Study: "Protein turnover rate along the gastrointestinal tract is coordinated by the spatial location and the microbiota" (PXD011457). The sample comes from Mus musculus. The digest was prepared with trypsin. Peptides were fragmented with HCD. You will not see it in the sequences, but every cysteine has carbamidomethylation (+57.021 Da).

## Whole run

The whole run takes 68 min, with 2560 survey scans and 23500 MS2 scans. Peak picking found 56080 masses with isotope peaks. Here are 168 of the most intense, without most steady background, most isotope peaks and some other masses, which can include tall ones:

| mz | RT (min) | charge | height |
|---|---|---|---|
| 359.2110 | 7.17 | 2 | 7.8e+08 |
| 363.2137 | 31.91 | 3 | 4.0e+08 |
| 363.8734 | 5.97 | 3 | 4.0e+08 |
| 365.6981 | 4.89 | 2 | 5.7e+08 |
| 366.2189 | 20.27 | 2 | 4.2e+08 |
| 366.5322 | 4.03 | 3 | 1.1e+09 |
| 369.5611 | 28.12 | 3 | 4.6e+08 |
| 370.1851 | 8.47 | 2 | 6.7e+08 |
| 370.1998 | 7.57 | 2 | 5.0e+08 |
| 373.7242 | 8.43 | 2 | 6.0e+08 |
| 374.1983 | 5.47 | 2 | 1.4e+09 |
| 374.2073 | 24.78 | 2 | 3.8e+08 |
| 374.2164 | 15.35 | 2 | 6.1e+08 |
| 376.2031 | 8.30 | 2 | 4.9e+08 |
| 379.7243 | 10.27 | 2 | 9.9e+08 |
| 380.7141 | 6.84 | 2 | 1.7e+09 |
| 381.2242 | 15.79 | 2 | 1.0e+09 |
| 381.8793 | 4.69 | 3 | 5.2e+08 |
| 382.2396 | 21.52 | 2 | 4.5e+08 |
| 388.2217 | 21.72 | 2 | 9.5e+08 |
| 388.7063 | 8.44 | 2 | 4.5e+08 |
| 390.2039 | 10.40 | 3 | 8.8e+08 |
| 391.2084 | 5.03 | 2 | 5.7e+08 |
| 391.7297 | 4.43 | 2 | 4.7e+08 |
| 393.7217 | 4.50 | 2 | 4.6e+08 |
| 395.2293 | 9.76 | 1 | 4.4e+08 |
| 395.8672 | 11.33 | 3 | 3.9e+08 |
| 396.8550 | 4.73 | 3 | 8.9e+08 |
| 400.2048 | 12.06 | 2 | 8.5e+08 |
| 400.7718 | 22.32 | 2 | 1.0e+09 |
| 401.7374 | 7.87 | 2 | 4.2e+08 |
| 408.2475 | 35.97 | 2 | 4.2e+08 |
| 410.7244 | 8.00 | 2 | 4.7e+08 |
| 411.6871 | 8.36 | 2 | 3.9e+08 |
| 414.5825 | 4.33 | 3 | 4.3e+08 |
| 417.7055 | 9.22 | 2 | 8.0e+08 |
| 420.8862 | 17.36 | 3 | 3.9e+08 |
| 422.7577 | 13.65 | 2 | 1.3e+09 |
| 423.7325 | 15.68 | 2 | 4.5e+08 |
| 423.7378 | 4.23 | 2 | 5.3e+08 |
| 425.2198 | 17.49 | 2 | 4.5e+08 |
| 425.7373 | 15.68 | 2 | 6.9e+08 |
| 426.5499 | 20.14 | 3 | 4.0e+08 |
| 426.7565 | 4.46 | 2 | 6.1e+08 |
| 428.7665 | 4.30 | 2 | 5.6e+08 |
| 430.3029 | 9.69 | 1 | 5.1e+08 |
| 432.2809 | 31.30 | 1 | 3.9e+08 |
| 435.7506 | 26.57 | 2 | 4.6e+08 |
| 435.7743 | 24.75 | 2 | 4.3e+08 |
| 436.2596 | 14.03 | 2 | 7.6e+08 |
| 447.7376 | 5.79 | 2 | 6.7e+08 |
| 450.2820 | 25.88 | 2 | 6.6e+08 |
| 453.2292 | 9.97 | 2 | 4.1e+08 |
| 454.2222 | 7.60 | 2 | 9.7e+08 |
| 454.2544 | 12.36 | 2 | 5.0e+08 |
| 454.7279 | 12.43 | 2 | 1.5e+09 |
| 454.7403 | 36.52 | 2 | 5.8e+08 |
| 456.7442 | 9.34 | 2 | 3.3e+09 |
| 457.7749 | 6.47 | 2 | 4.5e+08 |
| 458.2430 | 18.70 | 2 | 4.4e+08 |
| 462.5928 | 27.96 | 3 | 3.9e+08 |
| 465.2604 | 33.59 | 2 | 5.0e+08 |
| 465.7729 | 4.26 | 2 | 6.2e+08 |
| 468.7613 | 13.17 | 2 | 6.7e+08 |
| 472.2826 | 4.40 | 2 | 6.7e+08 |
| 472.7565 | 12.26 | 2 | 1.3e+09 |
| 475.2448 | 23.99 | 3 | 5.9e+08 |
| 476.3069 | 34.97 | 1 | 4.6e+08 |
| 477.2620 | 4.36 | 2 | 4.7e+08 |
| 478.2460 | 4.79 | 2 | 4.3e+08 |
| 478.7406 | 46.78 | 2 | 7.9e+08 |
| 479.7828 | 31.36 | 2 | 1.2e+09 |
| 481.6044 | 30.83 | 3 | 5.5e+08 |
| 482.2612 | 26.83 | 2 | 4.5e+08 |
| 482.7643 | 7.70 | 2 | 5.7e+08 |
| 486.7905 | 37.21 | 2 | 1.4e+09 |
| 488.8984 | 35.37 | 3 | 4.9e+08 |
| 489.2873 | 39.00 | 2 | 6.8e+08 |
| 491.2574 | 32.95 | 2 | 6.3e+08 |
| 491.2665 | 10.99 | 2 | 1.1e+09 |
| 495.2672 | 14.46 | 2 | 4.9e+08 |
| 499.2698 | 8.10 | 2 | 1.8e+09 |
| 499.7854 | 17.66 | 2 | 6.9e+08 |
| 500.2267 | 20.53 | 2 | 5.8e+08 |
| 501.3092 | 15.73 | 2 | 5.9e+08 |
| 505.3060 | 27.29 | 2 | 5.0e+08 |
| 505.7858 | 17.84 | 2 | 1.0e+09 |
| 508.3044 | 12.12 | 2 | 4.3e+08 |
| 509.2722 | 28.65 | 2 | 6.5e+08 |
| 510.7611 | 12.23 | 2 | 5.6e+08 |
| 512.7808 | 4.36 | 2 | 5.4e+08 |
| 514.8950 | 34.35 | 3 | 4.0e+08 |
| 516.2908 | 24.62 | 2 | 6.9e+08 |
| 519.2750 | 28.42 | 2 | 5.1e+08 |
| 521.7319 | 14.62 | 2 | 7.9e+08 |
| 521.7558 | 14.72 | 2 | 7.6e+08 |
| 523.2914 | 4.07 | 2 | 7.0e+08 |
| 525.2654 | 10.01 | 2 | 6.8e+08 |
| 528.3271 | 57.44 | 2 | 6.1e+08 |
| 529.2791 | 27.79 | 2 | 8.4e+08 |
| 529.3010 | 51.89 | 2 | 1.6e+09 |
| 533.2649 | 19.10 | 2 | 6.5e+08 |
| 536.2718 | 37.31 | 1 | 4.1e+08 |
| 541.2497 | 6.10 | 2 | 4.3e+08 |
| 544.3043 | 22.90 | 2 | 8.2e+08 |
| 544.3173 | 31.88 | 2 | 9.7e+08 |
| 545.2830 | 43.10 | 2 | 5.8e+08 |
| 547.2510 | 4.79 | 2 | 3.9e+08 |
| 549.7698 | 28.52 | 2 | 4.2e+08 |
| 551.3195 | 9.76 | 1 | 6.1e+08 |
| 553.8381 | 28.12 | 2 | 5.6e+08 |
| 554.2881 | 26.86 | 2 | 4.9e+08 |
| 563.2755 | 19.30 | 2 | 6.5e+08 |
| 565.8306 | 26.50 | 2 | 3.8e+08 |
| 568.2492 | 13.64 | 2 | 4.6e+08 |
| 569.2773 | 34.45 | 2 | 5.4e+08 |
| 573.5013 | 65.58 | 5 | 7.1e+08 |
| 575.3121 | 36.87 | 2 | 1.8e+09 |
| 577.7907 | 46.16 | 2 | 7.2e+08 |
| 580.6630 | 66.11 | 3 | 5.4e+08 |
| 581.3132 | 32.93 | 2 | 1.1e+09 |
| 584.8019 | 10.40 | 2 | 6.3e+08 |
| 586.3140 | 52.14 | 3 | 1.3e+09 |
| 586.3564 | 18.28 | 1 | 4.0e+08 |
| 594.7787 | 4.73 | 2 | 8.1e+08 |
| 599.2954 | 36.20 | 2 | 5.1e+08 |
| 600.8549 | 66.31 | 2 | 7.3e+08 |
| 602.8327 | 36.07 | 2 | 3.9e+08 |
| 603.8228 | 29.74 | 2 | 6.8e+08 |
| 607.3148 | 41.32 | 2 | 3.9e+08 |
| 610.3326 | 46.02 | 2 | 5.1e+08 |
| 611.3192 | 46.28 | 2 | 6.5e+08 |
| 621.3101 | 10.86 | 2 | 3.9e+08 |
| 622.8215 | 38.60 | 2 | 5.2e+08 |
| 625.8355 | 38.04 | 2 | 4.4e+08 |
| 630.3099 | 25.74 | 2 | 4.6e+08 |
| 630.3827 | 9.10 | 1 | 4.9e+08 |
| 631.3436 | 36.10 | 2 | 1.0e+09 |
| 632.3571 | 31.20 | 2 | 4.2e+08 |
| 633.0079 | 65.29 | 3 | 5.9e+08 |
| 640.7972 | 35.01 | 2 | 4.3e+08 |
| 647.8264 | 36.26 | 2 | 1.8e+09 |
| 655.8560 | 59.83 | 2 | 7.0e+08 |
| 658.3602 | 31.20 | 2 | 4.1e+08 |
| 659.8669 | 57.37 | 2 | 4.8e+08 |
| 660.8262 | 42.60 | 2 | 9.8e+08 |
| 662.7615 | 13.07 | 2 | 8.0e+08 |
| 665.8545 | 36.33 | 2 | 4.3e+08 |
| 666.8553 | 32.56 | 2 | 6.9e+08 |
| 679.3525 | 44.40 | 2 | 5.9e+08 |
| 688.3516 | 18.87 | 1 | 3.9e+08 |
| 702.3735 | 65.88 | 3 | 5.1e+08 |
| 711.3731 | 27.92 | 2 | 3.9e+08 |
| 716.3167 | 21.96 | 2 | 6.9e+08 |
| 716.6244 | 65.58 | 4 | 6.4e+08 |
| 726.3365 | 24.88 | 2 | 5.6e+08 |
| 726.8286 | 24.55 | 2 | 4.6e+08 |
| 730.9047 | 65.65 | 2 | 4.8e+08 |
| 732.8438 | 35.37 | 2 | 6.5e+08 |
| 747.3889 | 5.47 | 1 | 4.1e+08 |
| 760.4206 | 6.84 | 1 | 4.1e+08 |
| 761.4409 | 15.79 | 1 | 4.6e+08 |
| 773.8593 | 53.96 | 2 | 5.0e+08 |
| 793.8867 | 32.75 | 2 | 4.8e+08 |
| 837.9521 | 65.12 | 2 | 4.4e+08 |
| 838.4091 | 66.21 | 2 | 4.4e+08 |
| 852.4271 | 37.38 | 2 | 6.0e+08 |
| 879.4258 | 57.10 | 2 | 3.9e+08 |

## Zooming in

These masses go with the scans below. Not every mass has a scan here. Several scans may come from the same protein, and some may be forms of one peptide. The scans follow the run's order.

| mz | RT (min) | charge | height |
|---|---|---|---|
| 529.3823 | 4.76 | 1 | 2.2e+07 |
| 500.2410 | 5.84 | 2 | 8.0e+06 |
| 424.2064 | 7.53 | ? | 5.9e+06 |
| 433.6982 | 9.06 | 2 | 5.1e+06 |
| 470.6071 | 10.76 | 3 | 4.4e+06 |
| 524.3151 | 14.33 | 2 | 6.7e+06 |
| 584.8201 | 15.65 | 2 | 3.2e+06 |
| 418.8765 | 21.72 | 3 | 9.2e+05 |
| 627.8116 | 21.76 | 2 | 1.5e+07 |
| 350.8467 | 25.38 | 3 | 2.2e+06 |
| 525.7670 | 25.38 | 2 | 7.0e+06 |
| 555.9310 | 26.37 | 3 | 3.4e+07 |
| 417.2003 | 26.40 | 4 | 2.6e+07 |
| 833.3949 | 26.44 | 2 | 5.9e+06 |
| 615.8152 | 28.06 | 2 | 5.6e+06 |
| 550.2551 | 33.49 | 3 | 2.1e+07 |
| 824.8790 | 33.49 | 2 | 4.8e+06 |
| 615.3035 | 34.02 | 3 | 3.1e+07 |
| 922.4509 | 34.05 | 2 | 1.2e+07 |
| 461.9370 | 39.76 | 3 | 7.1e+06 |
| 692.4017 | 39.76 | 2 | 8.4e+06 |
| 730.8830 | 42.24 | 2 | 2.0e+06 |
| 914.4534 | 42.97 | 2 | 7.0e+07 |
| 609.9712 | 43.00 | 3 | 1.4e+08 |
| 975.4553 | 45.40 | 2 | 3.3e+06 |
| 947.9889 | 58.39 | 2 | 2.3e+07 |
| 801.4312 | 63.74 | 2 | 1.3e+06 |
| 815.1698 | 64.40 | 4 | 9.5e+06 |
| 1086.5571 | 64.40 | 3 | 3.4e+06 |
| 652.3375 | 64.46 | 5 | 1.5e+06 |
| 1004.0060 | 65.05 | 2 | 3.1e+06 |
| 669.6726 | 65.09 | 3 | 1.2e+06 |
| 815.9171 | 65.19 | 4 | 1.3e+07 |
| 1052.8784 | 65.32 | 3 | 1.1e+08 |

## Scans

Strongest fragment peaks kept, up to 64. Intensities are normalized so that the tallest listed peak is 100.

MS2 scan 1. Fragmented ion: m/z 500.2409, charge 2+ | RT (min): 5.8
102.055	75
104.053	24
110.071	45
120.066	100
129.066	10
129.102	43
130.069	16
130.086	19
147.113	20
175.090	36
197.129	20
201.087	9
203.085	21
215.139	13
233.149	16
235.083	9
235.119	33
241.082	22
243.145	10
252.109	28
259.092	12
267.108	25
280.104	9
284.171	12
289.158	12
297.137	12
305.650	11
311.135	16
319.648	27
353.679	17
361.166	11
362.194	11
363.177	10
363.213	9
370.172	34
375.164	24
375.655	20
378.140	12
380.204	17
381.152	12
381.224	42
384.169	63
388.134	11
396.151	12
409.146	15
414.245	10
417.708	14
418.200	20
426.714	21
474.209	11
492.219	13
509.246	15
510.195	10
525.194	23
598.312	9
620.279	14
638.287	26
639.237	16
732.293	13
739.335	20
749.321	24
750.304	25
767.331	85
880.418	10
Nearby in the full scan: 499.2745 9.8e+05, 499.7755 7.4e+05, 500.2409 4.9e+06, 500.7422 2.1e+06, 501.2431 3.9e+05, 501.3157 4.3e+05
ID: KNHEEEIT (confident, 99%)
Protein: Keratin, type I cytoskeletal 19 (Krt19, P19001) (or a close relative)
Labelled peaks: 102.055 y1-H2O | 110.071 immonium H | 120.066 y1 | 215.139 y2-H2O | 233.149 y2 | 241.082 internal-EE-H2O | 243.145 b2 | 252.109 internal-NH | 259.092 internal-EE | 267.108 internal-HE | 311.135 b5-NH3++ | 319.648 b5++ | 362.194 y3 | 363.177 b3-NH3 | 375.164 b6-H2O++ | 375.655 b6-NH3++ | 378.140 internal-HEE-H2O | 380.204 b3 | 381.152 internal-NHE | 384.169 b6++ | 388.134 internal-EEE | 396.151 internal-HEE | 492.219 b4-NH3 | 509.246 b4 | 510.195 internal-NHEE | 525.194 internal-HEEE | 620.279 y5 | 638.287 b5 | 739.335 a6 | 749.321 b6-H2O | 750.304 b6-NH3 | 767.331 b6 | 880.418 b7

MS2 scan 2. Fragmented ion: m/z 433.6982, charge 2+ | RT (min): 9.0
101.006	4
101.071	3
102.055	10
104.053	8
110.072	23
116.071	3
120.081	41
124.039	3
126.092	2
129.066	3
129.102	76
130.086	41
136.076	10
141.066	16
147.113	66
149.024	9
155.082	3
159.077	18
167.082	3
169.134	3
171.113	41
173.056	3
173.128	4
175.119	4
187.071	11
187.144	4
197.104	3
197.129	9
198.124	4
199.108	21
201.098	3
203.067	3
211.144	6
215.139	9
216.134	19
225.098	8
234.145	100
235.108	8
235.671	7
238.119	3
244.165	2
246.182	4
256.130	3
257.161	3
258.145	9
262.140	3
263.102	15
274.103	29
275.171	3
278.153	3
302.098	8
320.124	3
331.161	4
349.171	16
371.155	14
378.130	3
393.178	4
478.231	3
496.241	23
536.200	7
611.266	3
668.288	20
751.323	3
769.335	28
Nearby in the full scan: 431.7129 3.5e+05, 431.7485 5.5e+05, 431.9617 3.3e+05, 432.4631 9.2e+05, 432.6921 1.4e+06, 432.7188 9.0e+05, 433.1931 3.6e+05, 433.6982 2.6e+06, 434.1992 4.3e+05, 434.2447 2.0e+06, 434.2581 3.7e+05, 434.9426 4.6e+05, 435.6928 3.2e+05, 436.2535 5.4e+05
ID: PTGDFDSK (confident, 99%)
Protein: Eukaryotic translation initiation factor 3 subunit G (Eif3g, Q9Z1D1)
Labelled peaks: 120.081 immonium F | 129.102 y1-H2O | 130.086 y1-NH3 | 141.066 internal-TG-H2O | 147.113 y1 | 159.077 internal-TG | 171.113 a2 | 173.056 internal-GD | 199.108 b2 | 203.067 internal-DS | 216.134 y2-H2O | 234.145 y2 | 235.108 internal-DF-CO | 238.119 b3-H2O | 256.130 b3 | 263.102 internal-DF | 274.103 internal-TGD | 320.124 internal-GDF | 331.161 y3-H2O | 349.171 y3 | 371.155 b4 | 378.130 internal-DFD | 478.231 y4-H2O | 496.241 y4 | 611.266 y5 | 668.288 y6 | 751.323 y7-H2O | 769.335 y7

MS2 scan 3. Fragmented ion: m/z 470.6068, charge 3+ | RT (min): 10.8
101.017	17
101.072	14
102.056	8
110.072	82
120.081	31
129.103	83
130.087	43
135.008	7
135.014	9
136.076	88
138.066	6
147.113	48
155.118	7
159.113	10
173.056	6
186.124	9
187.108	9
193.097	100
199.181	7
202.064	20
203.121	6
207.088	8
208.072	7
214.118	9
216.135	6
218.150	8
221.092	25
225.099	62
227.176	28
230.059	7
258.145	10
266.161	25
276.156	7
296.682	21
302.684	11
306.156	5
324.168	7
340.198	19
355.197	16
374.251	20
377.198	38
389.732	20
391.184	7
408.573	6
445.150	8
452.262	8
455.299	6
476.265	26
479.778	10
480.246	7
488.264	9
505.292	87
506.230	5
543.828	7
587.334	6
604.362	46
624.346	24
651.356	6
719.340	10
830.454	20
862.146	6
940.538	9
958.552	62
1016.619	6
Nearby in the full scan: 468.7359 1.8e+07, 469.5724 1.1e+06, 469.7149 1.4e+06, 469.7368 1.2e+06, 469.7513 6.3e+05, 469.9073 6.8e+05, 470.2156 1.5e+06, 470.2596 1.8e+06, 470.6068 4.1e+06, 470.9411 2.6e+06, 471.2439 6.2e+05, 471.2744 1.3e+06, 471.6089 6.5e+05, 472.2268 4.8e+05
ID: VSHKPSGLVMARK (confident, 99%)
Protein: Dual specificity mitogen-activated protein kinase kinase 1 (Map2k1, P31938)
Labelled peaks: 110.072 immonium H | 129.103 y1-H2O | 130.087 y1-NH3 | 147.113 y1 | 159.113 a2 | 187.108 b2 | 258.145 internal-SGL | 302.684 y5++ | 306.156 b3-H2O | 324.168 b3 | 355.197 internal-PSGL | 374.251 y3 | 408.573 y11+++ | 452.262 b4 | 479.778 y9++ | 488.264 y4-NH3 | 505.292 y4 | 543.828 y10++ | 587.334 y5-NH3 | 604.362 y5 | 940.538 y9-H2O | 958.552 y9

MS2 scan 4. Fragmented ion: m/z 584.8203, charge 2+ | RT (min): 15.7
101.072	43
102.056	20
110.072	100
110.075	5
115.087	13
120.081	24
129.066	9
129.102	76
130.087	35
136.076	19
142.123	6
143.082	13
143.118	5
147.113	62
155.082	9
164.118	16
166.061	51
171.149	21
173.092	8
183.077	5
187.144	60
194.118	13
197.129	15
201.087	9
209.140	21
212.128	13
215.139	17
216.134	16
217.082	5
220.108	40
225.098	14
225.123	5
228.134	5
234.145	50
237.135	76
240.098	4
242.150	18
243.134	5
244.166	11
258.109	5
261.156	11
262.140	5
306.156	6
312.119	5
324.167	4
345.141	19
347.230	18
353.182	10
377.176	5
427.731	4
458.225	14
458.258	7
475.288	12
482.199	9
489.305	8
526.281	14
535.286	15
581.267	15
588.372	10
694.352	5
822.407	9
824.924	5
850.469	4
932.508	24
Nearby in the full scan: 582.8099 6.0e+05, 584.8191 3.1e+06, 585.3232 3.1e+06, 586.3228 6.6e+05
ID: VHSEQIQISK (confident, 99%)
Protein: Keratin, type I cytoskeletal 19 (Krt19, P19001) (or a close relative)
Labelled peaks: 101.072 immonium Q | 102.056 immonium E | 110.072 immonium H | 129.102 y1-H2O | 130.087 y1-NH3 | 147.113 y1 | 209.140 a2 | 216.134 y2-H2O | 217.082 internal-SE | 225.098 internal-HS | 234.145 y2 | 237.135 b2 | 240.098 internal-EQ-H2O | 242.150 internal-QI | 258.109 internal-EQ | 306.156 b3-H2O | 324.167 b3 | 345.141 internal-SEQ | 347.230 y3 | 458.225 internal-SEQI | 458.258 y4-NH3 | 475.288 y4 | 482.199 internal-HSEQ | 526.281 y9-H2O++ | 535.286 y9++ | 581.267 b5 | 588.372 y5 | 694.352 b6 | 822.407 b7 | 932.508 y8

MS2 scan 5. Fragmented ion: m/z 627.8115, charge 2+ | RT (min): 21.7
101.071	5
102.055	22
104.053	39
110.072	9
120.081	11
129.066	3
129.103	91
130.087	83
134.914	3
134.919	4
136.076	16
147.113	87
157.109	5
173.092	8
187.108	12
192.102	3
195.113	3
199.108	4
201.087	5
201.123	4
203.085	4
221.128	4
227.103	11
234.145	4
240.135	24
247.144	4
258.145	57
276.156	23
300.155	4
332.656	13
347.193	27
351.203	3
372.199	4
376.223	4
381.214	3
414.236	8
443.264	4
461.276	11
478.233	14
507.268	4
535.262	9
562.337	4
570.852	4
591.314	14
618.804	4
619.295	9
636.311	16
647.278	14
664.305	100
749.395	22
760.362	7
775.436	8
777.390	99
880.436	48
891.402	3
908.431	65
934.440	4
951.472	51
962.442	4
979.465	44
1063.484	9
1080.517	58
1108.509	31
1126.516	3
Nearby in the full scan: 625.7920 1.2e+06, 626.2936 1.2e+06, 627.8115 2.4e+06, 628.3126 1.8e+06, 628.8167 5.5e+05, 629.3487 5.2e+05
ID: RSQYEIMAEK (confident, 99%)
Protein: Keratin, type I cytoskeletal 19 (Krt19, P19001) (or a close relative)
Labelled peaks: 101.071 immonium Q | 102.055 immonium E | 104.053 immonium M | 129.103 y1-H2O | 130.087 y1-NH3 | 136.076 immonium Y | 147.113 y1 | 173.092 internal-AE-CO | 201.087 internal-AE | 203.085 internal-MA | 258.145 y2-H2O | 276.156 y2 | 332.656 b5++ | 347.193 y3 | 372.199 b3 | 478.233 y4 | 507.268 a4 | 535.262 b4 | 591.314 y5 | 618.804 parent-H2O++ | 619.295 parent-NH3++ | 636.311 a5 | 647.278 b5-NH3 | 664.305 b5 | 749.395 a6 | 760.362 b6-NH3 | 777.390 b6 | 880.436 a7 | 891.402 b7-NH3 | 908.431 b7 | 951.472 a8 | 962.442 b8-NH3 | 979.465 b8 | 1080.517 a9 | 1108.509 b9

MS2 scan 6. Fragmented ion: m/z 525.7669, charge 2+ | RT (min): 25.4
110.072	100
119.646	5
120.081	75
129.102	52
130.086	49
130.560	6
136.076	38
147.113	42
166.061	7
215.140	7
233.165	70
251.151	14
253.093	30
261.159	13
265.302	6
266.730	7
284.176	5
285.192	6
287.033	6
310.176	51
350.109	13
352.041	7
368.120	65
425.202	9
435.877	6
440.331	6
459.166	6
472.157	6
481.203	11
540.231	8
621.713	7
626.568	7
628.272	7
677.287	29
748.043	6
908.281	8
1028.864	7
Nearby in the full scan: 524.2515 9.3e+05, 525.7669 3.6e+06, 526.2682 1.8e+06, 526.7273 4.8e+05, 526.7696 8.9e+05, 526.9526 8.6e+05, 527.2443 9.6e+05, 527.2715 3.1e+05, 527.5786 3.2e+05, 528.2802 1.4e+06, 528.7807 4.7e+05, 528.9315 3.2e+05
ID: IFIHDDYK (confident, 99%)
Protein: 2-5A-dependent ribonuclease (Rnasel, Q05921)
Labelled peaks: 110.072 immonium H | 120.081 immonium F | 129.102 y1-H2O | 130.086 y1-NH3 | 136.076 immonium Y | 147.113 y1 | 233.165 a2 | 251.151 internal-IH | 253.093 internal-HD | 261.159 b2 | 310.176 y2 | 368.120 internal-HDD | 425.202 y3 | 481.203 internal-IHDD | 540.231 y4 | 677.287 y5

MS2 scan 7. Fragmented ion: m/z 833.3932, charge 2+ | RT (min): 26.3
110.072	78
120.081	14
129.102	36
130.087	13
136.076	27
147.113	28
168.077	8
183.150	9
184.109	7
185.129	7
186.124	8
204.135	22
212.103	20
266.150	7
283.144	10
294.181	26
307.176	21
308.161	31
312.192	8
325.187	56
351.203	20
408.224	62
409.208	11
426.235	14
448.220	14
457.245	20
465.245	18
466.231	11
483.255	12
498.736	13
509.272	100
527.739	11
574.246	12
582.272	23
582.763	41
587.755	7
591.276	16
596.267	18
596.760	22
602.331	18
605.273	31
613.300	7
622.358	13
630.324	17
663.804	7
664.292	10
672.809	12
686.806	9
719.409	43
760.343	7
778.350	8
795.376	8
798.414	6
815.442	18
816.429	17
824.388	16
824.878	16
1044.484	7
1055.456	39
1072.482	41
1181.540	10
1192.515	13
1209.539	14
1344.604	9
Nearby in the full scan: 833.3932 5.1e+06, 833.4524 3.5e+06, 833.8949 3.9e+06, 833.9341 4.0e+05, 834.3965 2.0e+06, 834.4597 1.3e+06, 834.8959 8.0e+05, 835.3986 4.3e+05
ID: QGPGPSRDYNHYFK (confident, 99%)
Protein: Keratin, type I cytoskeletal 19 (Krt19, P19001) (or a close relative)
Labelled peaks: 110.072 immonium H | 120.081 immonium F | 129.102 y1-H2O | 130.087 y1-NH3 | 136.076 immonium Y | 147.113 y1 | 168.077 b2-H2O | 212.103 internal-GPG | 283.144 b3 | 294.181 y2 | 457.245 y3 | 527.739 b10-H2O++ | 596.267 b11-H2O++ | 596.760 b11-NH3++ | 605.273 b11++ | 686.806 b12++ | 760.343 b13++ | 778.350 b8-NH3 | 795.376 b8 | 824.388 parent-H2O++ | 824.878 parent-NH3++ | 1044.484 a10 | 1055.456 b10-NH3 | 1072.482 b10 | 1181.540 a11 | 1192.515 b11-NH3 | 1209.539 b11

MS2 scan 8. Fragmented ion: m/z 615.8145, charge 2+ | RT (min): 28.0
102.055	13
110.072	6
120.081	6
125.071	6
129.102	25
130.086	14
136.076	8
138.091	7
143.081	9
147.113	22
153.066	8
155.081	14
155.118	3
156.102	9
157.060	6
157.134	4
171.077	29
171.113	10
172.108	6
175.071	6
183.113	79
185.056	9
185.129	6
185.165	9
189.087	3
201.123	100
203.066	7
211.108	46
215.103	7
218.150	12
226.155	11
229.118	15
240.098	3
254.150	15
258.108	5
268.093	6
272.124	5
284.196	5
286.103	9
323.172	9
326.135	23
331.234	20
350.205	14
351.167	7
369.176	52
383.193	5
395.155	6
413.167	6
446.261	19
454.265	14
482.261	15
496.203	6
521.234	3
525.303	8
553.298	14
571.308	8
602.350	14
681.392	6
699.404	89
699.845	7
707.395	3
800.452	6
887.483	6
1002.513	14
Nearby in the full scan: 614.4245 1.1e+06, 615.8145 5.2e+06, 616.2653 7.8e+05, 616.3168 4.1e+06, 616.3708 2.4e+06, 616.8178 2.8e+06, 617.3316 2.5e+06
ID: EVDSTPGVDLAK (confident, 99%)
Protein: Keratin, type I cytoskeletal 19 (Krt19, P19001) (or a close relative)
Labelled peaks: 102.055 a1 | 129.102 y1-H2O | 130.086 y1-NH3 | 147.113 y1 | 155.081 internal-PG | 157.134 internal-LA-CO | 171.077 internal-ST-H2O | 175.071 internal-DS-CO | 185.056 internal-DS-H2O | 185.129 internal-LA | 189.087 internal-ST | 201.123 a2 | 203.066 internal-DS | 211.108 b2-H2O | 215.103 internal-VD | 218.150 y2 | 229.118 b2 | 254.150 internal-PGV | 272.124 internal-GVD | 326.135 b3-H2O | 331.234 y3 | 350.205 y7++ | 369.176 internal-PGVD | 413.167 b4-H2O | 446.261 y4 | 482.261 internal-PGVDL | 553.298 internal-PGVDLA | 602.350 y6 | 681.392 y7-H2O | 699.404 y7 | 800.452 y8 | 887.483 y9 | 1002.513 y10

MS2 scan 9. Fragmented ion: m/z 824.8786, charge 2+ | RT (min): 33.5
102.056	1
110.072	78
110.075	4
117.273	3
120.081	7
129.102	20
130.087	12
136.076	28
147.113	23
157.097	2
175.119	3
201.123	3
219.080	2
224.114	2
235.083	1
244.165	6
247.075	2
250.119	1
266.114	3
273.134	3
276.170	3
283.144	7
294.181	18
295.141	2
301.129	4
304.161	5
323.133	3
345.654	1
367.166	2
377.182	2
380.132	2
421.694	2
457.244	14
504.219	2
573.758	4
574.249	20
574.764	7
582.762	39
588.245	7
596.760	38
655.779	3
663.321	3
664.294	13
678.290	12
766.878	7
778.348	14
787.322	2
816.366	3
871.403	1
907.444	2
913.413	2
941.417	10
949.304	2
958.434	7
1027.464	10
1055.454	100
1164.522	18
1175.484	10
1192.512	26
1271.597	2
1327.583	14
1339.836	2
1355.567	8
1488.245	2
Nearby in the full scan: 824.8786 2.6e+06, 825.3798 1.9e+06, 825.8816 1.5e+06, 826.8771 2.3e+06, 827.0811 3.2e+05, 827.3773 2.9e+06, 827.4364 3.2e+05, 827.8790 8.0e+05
Against scan 7, this peptide measures about 17.03 Da lighter. Shared peaks include that scan's y1, y2 and y3. Moved by the same mass, divided by the ion's charge: that scan's b3 to 266.114, b8 to 778.348, b10 to 1055.454, b11 to 1192.512, b11++ to 596.760.
ID: (pyro)-QGPGPSRDYNHYFK (confident, 99%)
Protein: Keratin, type I cytoskeletal 19 (Krt19, P19001) (or a close relative)
Labelled peaks: 110.072 immonium H | 120.081 immonium F | 129.102 y1-H2O | 130.087 y1-NH3 | 136.076 immonium Y | 147.113 y1 | 266.114 b3 | 273.134 internal-HY-CO | 276.170 y2-H2O | 294.181 y2 | 295.141 a4 | 301.129 internal-HY | 323.133 b4 | 457.244 y3 | 588.245 b11-NH3++ | 596.760 b11++ | 663.321 b7 | 678.290 b12++ | 778.348 b8 | 816.366 parent-NH3++ | 871.403 y6 | 913.413 a9 | 941.417 b9 | 1027.464 a10 | 1055.454 b10 | 1164.522 a11 | 1175.484 b11-NH3 | 1192.512 b11 | 1327.583 a12 | 1355.567 b12

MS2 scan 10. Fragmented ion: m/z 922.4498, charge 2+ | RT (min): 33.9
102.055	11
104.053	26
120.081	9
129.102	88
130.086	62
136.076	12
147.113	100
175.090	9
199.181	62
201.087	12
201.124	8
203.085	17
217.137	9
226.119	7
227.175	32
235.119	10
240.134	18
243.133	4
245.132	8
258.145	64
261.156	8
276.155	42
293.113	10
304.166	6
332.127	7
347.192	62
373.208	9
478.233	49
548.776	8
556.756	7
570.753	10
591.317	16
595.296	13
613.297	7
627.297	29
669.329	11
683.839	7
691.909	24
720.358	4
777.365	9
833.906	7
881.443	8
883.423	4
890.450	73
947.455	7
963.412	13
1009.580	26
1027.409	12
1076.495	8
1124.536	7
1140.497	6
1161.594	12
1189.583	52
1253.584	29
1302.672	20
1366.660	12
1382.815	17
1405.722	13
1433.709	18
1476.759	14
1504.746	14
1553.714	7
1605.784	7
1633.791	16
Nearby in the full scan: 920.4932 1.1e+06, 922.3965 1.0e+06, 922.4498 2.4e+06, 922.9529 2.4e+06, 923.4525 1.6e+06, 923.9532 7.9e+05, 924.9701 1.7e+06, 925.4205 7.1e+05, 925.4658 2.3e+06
Compared with scan 5, the neutral mass is about 589.28 Da heavier. Recurring here: scan 5's y1, y2, y3, y4 and y5. Moved by the same mass, divided by the ion's charge: that scan's b4 to 1124.536 (b9 here), b5 to 1253.584 (b10 here), b5++ to 627.297 (b10++ here), b6 to 1366.660 (b11 here).
ID: ILSEM(ox)RSQYEIMAEK (confident, 99%)
Protein: Keratin, type I cytoskeletal 19 (Krt19, P19001) (or a close relative)
Labelled peaks: 102.055 immonium E | 104.053 immonium M | 129.102 y1-H2O | 130.086 y1-NH3 | 136.076 immonium Y | 147.113 y1 | 175.090 internal-MA-CO | 199.181 a2 | 201.087 internal-AE | 201.124 internal-LS | 203.085 internal-MA | 217.137 internal-IM-CO | 227.175 b2 | 243.133 internal-EI | 245.132 internal-IM | 258.145 y2-H2O | 276.155 y2 | 293.113 internal-YE | 332.127 internal-MAE | 347.192 y3 | 478.233 y4 | 591.317 y5 | 627.297 b10++ | 683.839 b11++ | 720.358 y6 | 883.423 y7 | 890.450 parent-CH4SO++ | 1124.536 b9 | 1189.583 b10-CH4SO | 1253.584 b10 | 1302.672 b11-CH4SO | 1366.660 b11 | 1433.709 b12-CH4SO | 1504.746 b13-CH4SO | 1633.791 b14-CH4SO

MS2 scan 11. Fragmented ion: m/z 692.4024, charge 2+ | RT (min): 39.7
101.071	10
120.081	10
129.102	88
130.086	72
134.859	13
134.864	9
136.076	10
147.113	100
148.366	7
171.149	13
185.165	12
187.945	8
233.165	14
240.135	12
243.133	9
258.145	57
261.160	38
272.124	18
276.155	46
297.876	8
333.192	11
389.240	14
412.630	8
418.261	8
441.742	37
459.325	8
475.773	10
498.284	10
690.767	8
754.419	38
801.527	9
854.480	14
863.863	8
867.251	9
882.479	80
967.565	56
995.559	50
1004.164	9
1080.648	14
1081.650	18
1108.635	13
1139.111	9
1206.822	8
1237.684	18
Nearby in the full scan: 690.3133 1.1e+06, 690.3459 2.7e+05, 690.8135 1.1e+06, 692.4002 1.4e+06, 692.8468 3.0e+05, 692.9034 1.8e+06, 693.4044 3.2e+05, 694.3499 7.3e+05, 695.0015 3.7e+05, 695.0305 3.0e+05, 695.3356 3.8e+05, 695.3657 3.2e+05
ID: GDVVRVQQLLEK (confident, 99%)
Protein: 2-5A-dependent ribonuclease (Rnasel, Q05921)
Labelled peaks: 101.071 immonium Q | 129.102 y1-H2O | 130.086 y1-NH3 | 147.113 y1 | 243.133 internal-LE | 258.145 y2-H2O | 272.124 b3 | 276.155 y2 | 389.240 y3 | 441.742 b8++ | 498.284 b9++ | 754.419 b7 | 854.480 a8 | 882.479 b8 | 967.565 a9 | 995.559 b9 | 1237.684 b11

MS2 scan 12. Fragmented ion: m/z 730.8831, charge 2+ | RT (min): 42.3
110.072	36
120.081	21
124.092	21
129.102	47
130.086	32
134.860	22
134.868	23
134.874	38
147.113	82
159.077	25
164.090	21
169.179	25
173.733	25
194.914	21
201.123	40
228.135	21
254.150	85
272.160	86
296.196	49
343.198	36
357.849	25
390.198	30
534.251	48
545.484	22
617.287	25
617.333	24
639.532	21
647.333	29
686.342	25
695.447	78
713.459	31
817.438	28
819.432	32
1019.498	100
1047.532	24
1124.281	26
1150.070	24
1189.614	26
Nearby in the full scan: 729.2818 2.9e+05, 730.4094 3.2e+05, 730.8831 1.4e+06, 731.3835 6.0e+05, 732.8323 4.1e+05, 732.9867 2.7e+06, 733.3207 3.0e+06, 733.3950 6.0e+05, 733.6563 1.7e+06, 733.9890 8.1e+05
ID: GTLAVSDGLLSGNEK (confident, 99%)
Protein: Keratin, type I cytoskeletal 19 (Krt19, P19001) (or a close relative)
Labelled peaks: 129.102 y1-H2O | 130.086 y1-NH3 | 147.113 y1 | 159.077 b2 | 201.123 internal-LS | 254.150 b3-H2O | 272.160 b3 | 343.198 b4 | 390.198 y3 | 534.251 y5 | 647.333 y6 | 817.438 y8 | 1019.498 y10 | 1189.614 y12

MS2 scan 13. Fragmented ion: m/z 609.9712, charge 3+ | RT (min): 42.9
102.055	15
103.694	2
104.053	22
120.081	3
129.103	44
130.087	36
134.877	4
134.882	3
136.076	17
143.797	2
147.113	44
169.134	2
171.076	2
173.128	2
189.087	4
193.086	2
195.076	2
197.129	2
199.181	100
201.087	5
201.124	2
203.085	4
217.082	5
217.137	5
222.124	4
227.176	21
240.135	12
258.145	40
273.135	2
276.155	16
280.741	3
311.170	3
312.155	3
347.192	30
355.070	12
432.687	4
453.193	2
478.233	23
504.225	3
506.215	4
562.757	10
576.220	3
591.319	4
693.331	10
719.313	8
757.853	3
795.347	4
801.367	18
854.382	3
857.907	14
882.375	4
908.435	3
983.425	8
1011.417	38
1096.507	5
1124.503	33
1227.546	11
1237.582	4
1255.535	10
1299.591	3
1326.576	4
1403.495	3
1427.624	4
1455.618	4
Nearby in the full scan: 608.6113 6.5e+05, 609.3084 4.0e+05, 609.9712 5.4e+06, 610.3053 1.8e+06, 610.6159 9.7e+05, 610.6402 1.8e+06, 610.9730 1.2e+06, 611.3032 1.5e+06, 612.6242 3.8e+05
Relative to scan 10, the neutral mass is about 15.99 Da lighter. The peaks in common include scan 10's b2, y1, y2, y3, y4 and y5. Moved by the same mass: that scan's b10 to 1237.582.
ID: ILSEMRSQYEIMAEK (confident, 99%)
Protein: Keratin, type I cytoskeletal 19 (Krt19, P19001) (or a close relative)
Labelled peaks: 102.055 immonium E | 104.053 immonium M | 129.103 y1-H2O | 130.087 y1-NH3 | 136.076 immonium Y | 147.113 y1 | 173.128 internal-LS-CO | 189.087 internal-SE-CO | 199.181 a2 | 201.087 internal-AE | 201.124 internal-LS | 203.085 internal-MA | 217.082 internal-SE | 227.176 b2 | 258.145 y2-H2O | 276.155 y2 | 347.192 y3 | 478.233 y4 | 504.225 internal-SEMR | 591.319 y5 | 693.331 y11++ | 757.853 y12++ | 801.367 y13++ | 857.907 y14++ | 1237.582 b10

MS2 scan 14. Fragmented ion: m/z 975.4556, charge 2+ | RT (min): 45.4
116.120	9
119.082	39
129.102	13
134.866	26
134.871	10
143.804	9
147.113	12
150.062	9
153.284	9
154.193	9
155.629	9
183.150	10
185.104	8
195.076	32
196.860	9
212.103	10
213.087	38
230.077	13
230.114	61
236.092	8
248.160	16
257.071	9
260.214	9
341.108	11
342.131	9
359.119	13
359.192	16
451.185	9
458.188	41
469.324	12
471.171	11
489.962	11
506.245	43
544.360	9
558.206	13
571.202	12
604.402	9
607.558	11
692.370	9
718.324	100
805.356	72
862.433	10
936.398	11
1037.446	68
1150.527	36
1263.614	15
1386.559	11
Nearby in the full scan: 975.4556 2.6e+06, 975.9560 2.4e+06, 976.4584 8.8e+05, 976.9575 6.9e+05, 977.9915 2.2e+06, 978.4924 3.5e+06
ID: TQNDEVLLTMSPDEETK (confident, 99%)
Protein: 2-5A-dependent ribonuclease (Rnasel, Q05921)
Labelled peaks: 129.102 y1-H2O | 147.113 y1 | 212.103 b2-H2O | 213.087 b2-NH3 | 230.077 internal-ND | 230.114 b2 | 248.160 y2 | 341.108 internal-NDE-H2O | 342.131 internal-PDE | 359.119 internal-NDE | 359.192 y3-H2O | 458.188 internal-NDEV | 471.171 internal-PDEE | 506.245 y4 | 571.202 b5-NH3 | 718.324 y6 | 805.356 y7 | 936.398 y8 | 1037.446 y9 | 1150.527 y10 | 1263.614 y11

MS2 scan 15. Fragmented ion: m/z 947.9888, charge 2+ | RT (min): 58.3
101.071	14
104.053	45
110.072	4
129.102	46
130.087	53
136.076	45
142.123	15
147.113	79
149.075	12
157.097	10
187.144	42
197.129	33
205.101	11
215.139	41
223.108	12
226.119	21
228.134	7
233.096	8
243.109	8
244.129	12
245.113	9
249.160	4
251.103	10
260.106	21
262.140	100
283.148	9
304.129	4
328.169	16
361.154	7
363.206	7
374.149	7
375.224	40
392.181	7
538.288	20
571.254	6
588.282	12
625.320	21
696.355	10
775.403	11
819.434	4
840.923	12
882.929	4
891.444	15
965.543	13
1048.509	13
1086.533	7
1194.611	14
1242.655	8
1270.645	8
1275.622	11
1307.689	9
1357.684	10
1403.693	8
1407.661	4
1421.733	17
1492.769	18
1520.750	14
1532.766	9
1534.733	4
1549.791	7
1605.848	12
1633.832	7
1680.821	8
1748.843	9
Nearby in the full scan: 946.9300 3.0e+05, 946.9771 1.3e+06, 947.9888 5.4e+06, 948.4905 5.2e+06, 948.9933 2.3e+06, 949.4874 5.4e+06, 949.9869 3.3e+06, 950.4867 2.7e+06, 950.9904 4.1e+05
ID: ITMQNLNDRLASYLDK (likely, 65%) / LTMQNLNDRLASYLDK (unlikely, 30%)
These differ only by I and L, which have the same mass.
Protein: Keratin, type I cytoskeletal 19 (Krt19, P19001) (or a close relative)
Labelled peaks for the leading candidate: 101.071 immonium Q | 104.053 immonium M | 129.102 y1-H2O | 130.087 y1-NH3 | 136.076 immonium Y | 147.113 y1 | 187.144 a2 | 197.129 b2-H2O | 205.101 internal-TM-CO | 215.139 b2 | 223.108 internal-SY-CO | 228.134 internal-NL | 233.096 internal-TM | 243.109 internal-QN | 244.129 y2-H2O | 245.113 y2-NH3 | 251.103 internal-SY | 260.106 internal-MQ | 262.140 y2 | 328.169 b3-H2O | 361.154 internal-TMQ | 374.149 internal-MQN | 375.224 y3 | 392.181 internal-YLD | 538.288 y4 | 571.254 b5-NH3 | 588.282 b5 | 625.320 y5 | 696.355 y6 | 775.403 y13++ | 840.923 y14++ | 882.929 y15-NH3++ | 891.444 y15++ | 965.543 y8 | 1086.533 b9 | 1194.611 y10 | 1242.655 a11 | 1270.645 b11 | 1307.689 y11 | 1357.684 b12 | 1421.733 y12 | 1520.750 b13 | 1532.766 y13-NH3 | 1549.791 y13 | 1605.848 a14 | 1633.832 b14 | 1680.821 y14 | 1748.843 b15

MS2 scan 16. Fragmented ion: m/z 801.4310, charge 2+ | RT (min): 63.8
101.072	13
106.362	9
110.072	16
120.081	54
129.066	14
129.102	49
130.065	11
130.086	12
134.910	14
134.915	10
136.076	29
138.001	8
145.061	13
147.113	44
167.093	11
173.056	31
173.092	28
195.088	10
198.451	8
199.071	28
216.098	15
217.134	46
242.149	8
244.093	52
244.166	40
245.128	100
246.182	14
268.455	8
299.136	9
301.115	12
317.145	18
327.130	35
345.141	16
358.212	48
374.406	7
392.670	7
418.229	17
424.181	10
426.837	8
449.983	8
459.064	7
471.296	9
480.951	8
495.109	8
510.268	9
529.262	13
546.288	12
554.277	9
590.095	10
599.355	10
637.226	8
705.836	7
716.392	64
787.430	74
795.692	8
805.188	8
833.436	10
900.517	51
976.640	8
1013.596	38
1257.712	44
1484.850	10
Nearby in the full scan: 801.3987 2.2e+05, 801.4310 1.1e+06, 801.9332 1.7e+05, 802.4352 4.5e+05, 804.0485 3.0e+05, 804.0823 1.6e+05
ID: N(deam)GATPFIIAGIQGDVK (confident, 98%)
Protein: 2-5A-dependent ribonuclease (Rnasel, Q05921)
Labelled peaks: 101.072 immonium Q | 120.081 immonium F | 129.066 internal-GA | 129.102 y1-H2O | 130.086 y1-NH3 | 145.061 a2 | 147.113 y1 | 173.056 b2 | 173.092 internal-AT | 216.098 a3 | 217.134 internal-PF-CO | 242.149 internal-IQ | 244.093 b3 | 245.128 internal-PF | 246.182 y2 | 301.115 internal-QGD | 317.145 a4 | 327.130 b4-H2O | 345.141 b4 | 358.212 internal-PFI | 418.229 y4 | 424.181 b5-H2O | 471.296 internal-PFII | 529.262 y5-NH3 | 546.288 y5 | 599.355 internal-PFIIAG | 716.392 y7 | 787.430 y8 | 900.517 y9 | 1013.596 y10 | 1257.712 y12

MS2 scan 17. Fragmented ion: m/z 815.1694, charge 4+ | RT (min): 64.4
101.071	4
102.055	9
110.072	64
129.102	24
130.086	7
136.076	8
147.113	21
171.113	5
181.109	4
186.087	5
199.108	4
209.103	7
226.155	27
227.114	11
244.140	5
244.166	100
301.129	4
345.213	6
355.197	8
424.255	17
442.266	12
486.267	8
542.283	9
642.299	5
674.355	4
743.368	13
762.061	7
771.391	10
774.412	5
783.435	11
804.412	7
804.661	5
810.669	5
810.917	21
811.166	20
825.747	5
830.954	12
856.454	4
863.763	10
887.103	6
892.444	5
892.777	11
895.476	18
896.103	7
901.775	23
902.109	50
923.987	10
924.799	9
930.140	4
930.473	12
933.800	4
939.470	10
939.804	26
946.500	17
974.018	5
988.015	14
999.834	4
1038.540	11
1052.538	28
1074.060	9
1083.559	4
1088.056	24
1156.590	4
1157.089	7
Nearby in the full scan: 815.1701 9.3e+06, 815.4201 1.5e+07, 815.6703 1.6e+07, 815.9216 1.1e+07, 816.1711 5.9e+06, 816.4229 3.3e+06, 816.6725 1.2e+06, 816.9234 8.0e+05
ID: SRLEQEIATYRSLLEGQEAHYNNLPTPK (confident, 99%)
Protein: Keratin, type I cytoskeletal 19 (Krt19, P19001) (or a close relative)
Labelled peaks: 101.071 immonium Q | 102.055 immonium E | 110.072 immonium H | 129.102 y1-H2O | 130.086 y1-NH3 | 136.076 immonium Y | 147.113 y1 | 171.113 internal-PT-CO | 181.109 internal-AH-CO | 186.087 internal-GQ | 199.108 internal-PT | 209.103 internal-AH | 226.155 y2-H2O | 227.114 b2-NH3 | 244.140 b2 | 244.166 y2 | 301.129 internal-HY | 345.213 y3 | 424.255 y4-H2O | 442.266 y4 | 486.267 b4 | 542.283 y9++ | 674.355 b11++ | 743.368 b6 | 771.391 b20+++ | 774.412 b13++ | 783.435 y7 | 810.669 parent-H2O++++ | 810.917 parent-NH3++++ | 811.166 parent-NH3++++ isotope | 825.747 b21+++ | 830.954 b14++ | 856.454 b7 | 863.763 b22+++ | 895.476 b15++ | 901.775 b23+++ | 902.109 b23+++ isotope | 923.987 b16++ | 924.799 y24+++ | 939.470 b24+++ | 939.804 b24+++ isotope | 946.500 y8 | 988.015 b17++ | 1052.538 b18++ | 1083.559 y9 | 1088.056 b19++ | 1156.590 b20++ | 1157.089 y20-H2O++

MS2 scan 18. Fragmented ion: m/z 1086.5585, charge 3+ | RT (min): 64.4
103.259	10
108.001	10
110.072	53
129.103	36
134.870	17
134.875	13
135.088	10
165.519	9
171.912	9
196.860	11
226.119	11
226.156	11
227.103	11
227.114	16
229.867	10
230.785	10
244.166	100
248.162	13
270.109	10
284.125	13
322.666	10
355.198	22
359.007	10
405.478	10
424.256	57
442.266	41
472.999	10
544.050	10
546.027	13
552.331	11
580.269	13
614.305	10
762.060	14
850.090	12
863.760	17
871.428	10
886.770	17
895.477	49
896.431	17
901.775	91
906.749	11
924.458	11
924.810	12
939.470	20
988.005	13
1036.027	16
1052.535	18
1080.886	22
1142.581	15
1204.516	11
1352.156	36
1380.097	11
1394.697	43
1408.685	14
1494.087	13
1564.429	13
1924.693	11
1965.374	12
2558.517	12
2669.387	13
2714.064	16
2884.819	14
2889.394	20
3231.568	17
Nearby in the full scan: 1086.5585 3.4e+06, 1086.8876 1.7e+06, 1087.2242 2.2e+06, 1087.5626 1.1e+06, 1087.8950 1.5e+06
Same neutral mass as scan 17, in a different charge state and at about the same time. Shared peaks include that scan's b15++, b17++, b18++, y2 and y4.
ID: SRLEQEIATYRSLLEGQEAHYNNLPTPK (possible, 60%)
Protein: Keratin, type I cytoskeletal 19 (Krt19, P19001) (or a close relative), if the peptide is right
Labelled peaks: 110.072 immonium H | 129.103 y1-H2O | 226.156 y2-H2O | 227.114 b2-NH3 | 244.166 y2 | 424.256 y4-H2O | 442.266 y4 | 895.477 b15++ | 988.005 b17++ | 1052.535 b18++ | 1080.886 parent-NH3+++ | 1352.156 b23++ | 1408.685 b24++

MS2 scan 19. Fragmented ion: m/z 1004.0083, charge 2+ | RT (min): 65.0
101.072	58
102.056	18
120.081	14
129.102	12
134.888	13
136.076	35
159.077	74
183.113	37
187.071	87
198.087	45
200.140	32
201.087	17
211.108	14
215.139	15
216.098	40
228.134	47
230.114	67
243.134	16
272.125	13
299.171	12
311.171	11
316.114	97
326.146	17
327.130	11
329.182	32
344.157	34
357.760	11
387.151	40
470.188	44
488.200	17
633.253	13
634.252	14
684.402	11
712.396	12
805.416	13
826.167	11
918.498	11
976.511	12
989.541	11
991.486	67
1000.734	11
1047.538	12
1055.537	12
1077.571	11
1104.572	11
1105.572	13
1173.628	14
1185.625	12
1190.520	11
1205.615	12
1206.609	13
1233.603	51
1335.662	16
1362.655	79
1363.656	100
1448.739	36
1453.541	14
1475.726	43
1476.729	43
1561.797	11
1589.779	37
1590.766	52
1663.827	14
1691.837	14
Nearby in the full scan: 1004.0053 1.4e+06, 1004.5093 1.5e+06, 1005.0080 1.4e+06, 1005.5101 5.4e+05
ID: DAEATYLARIEELNTQVA (confident, 99%)
Protein: Keratin, type I cytoskeletal 19 (Krt19, P19001) (or a close relative)
Labelled peaks: 101.072 immonium Q | 102.056 immonium E | 136.076 immonium Y | 159.077 a2 | 187.071 b2 | 272.125 internal-AEA | 299.171 y3-H2O | 311.171 internal-LNT-H2O | 316.114 b3 | 326.146 internal-NTQ-H2O | 329.182 internal-LNT | 344.157 internal-NTQ | 387.151 b4 | 470.188 b5-H2O | 488.200 b5 | 633.253 b6-H2O | 991.486 b9 | 1104.572 b10 | 1105.572 b10 isotope | 1205.615 a11 | 1206.609 a11 isotope | 1233.603 b11 | 1362.655 b12 | 1363.656 b12 isotope | 1475.726 b13 | 1476.729 b13 isotope | 1589.779 b14

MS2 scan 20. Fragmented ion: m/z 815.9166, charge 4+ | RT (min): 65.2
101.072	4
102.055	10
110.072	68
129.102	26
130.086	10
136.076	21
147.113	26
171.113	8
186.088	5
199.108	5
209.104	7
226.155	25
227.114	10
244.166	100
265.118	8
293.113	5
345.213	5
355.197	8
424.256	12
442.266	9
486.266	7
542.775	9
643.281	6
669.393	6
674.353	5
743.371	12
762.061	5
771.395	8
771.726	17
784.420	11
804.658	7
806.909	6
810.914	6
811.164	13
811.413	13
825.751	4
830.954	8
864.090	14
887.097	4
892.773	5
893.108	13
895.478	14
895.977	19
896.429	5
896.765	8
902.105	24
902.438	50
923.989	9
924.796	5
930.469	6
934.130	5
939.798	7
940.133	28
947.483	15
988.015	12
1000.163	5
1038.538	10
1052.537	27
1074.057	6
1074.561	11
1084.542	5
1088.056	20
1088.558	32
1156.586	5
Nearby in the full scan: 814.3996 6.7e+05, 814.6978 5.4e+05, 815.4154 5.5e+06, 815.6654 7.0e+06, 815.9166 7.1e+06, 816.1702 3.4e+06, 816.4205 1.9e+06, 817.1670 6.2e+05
ID: SRLEQEIATYRSLLEGQEAHYN(deam)NLPTPK picked at isotope +2 (likely, 80%) / SRLEQEIATYRSLLEGQEAHYNN(deam)LPTPK picked at isotope +2 (unlikely, 10%)
Protein: Keratin, type I cytoskeletal 19 (Krt19, P19001) (or a close relative)
Labelled peaks for the leading candidate: 101.072 immonium Q | 102.055 immonium E | 110.072 immonium H | 129.102 y1-H2O | 130.086 y1-NH3 | 136.076 immonium Y | 147.113 y1 | 171.113 internal-PT-CO | 186.088 internal-GQ | 199.108 internal-PT | 209.104 internal-AH | 226.155 y2-H2O | 227.114 b2-NH3 | 244.166 y2 | 265.118 internal-TY | 345.213 y3 | 424.256 y4-H2O | 442.266 y4 | 486.266 b4 | 542.775 y9++ | 669.393 y6 | 674.353 b11++ | 743.371 b6 | 771.395 b20+++ | 771.726 b20+++ isotope | 784.420 y7 | 810.914 parent-H2O++++ | 811.164 parent-NH3++++ | 811.413 parent-NH3++++ isotope | 825.751 b21+++ | 830.954 b14++ | 864.090 b22+++ | 895.478 b15++ | 895.977 b15++ isotope | 902.105 b23+++ | 902.438 b23+++ isotope | 923.989 b16++ | 939.798 b24+++ | 940.133 b24+++ isotope | 947.483 y8 | 988.015 b17++ | 1052.537 b18++ | 1084.542 y9 | 1088.056 b19++ | 1088.558 b19++ isotope | 1156.586 b20++

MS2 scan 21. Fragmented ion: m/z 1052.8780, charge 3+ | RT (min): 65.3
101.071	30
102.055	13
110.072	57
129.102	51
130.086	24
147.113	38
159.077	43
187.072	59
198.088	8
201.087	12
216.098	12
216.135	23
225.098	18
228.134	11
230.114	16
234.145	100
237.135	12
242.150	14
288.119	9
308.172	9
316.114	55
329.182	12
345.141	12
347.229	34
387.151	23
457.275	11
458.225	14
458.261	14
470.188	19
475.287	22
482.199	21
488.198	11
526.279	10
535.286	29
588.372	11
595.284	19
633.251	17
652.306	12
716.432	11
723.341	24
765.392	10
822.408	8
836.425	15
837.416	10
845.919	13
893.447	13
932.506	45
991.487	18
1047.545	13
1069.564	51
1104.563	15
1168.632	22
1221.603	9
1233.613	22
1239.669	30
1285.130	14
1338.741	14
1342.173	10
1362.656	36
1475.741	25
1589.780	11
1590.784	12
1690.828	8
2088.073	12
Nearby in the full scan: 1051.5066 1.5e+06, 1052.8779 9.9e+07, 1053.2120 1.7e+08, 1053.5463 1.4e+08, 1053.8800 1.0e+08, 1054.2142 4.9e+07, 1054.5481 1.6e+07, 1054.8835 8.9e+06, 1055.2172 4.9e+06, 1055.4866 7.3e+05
Compared with scan 19, the neutral mass is about 1149.61 Da heavier. Shared peaks include scan 19's b4, b5, b9, b10, b11, b12, b13 and b14.
ID: DAEATYLARIEELNTQVAVHSEQIQISK (confident, 99%)
Protein: Keratin, type I cytoskeletal 19 (Krt19, P19001) (or a close relative)
Labelled peaks: 101.071 immonium Q | 102.055 immonium E | 110.072 immonium H | 129.102 y1-H2O | 130.086 y1-NH3 | 147.113 y1 | 159.077 a2 | 187.072 b2 | 198.088 internal-NT-H2O | 201.087 internal-AE | 216.098 internal-NT | 216.135 y2-H2O | 225.098 internal-HS | 228.134 internal-LN | 230.114 internal-TQ | 234.145 y2 | 237.135 internal-VH | 242.150 internal-QI | 288.119 a3 | 308.172 internal-AVH | 316.114 b3 | 329.182 internal-LNT | 345.141 internal-SEQ | 347.229 y3 | 387.151 b4 | 457.275 y4-H2O | 458.225 internal-ELNT | 458.261 y4-NH3 | 470.188 b5-H2O | 475.287 y4 | 482.199 internal-HSEQ | 488.198 b5 | 526.279 y9-H2O++ | 535.286 y9++ | 588.372 y5 | 633.251 b6-H2O | 716.432 y6 | 845.919 b15++ | 932.506 y8 | 991.487 b9 | 1069.564 y9 | 1104.563 b10 | 1168.632 y10 | 1233.613 b11 | 1239.669 y11 | 1285.130 b23++ | 1338.741 y12 | 1362.656 b12 | 1475.741 b13 | 1589.780 b14 | 1590.784 b14 isotope | 1690.828 b15 | 2088.073 b19

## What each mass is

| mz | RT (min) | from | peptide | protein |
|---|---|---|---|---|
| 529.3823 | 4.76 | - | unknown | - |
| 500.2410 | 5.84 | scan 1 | KNHEEEIT | Krt19 (or a close relative) |
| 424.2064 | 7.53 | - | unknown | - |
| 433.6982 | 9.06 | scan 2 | PTGDFDSK | Eif3g |
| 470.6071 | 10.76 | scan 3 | VSHKPSGLVMARK | Map2k1 |
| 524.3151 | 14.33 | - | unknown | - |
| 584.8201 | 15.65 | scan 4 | VHSEQIQISK | Krt19 (or a close relative) |
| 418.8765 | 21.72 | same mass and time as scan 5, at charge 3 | RSQYEIMAEK | Krt19 (or a close relative) |
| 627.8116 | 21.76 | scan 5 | RSQYEIMAEK | Krt19 (or a close relative) |
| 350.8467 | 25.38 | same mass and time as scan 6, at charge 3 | IFIHDDYK | Rnasel |
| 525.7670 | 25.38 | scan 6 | IFIHDDYK | Rnasel |
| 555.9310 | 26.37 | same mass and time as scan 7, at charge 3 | QGPGPSRDYNHYFK | Krt19 (or a close relative) |
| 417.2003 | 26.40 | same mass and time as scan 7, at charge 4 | QGPGPSRDYNHYFK | Krt19 (or a close relative) |
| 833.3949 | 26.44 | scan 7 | QGPGPSRDYNHYFK | Krt19 (or a close relative) |
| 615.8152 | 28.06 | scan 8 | EVDSTPGVDLAK | Krt19 (or a close relative) |
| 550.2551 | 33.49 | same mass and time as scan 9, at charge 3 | (pyro)-QGPGPSRDYNHYFK | Krt19 (or a close relative) |
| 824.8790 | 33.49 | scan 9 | (pyro)-QGPGPSRDYNHYFK | Krt19 (or a close relative) |
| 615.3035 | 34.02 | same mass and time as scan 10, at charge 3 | ILSEM(ox)RSQYEIMAEK | Krt19 (or a close relative) |
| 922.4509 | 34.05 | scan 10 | ILSEM(ox)RSQYEIMAEK | Krt19 (or a close relative) |
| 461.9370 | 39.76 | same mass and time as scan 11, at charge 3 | GDVVRVQQLLEK | Rnasel |
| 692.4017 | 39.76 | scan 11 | GDVVRVQQLLEK | Rnasel |
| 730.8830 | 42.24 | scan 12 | GTLAVSDGLLSGNEK | Krt19 (or a close relative) |
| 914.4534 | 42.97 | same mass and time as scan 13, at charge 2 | ILSEMRSQYEIMAEK | Krt19 (or a close relative) |
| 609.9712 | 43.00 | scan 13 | ILSEMRSQYEIMAEK | Krt19 (or a close relative) |
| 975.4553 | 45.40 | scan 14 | TQNDEVLLTMSPDEETK | Rnasel |
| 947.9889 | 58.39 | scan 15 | ITMQNLNDRLASYLDK (I or L uncertain) | Krt19 (or a close relative) |
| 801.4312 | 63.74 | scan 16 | N(deam)GATPFIIAGIQGDVK | Rnasel |
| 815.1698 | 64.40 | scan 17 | SRLEQEIATYRSLLEGQEAHYNNLPTPK | Krt19 (or a close relative) |
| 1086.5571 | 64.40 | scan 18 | SRLEQEIATYRSLLEGQEAHYNNLPTPK (uncertain) | Krt19 (or a close relative), if the peptide is right |
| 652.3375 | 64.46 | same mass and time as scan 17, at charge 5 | SRLEQEIATYRSLLEGQEAHYNNLPTPK | Krt19 (or a close relative) |
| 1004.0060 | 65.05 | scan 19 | DAEATYLARIEELNTQVA | Krt19 (or a close relative) |
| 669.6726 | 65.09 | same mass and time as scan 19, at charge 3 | DAEATYLARIEELNTQVA | Krt19 (or a close relative) |
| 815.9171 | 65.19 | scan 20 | SRLEQEIATYRSLLEGQEAHYN(deam)NLPTPK picked at isotope +2 (uncertain) | Krt19 (or a close relative) |
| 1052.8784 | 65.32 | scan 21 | DAEATYLARIEELNTQVAVHSEQIQISK | Krt19 (or a close relative) |

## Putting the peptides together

- Scans 1, 4, 5, 7, 8, 9, 10, 12, 13, 15, 17, 19, 20 and 21: 11 peptides of Keratin, type I cytoskeletal 19 (Krt19, P19001). These scans cover residues 70-100, 122-135, 219-226, 239-265, 269-296 and 374-401 of its 403 residues. 1 of the peptides could also come from a close relative. Scan 18 may belong here too.
- Scans 6, 11, 14 and 16: 4 peptides of 2-5A-dependent ribonuclease (Rnasel, Q05921). These scans cover residues 36-47, 91-106, 362-369 and 542-558 of its 735 residues.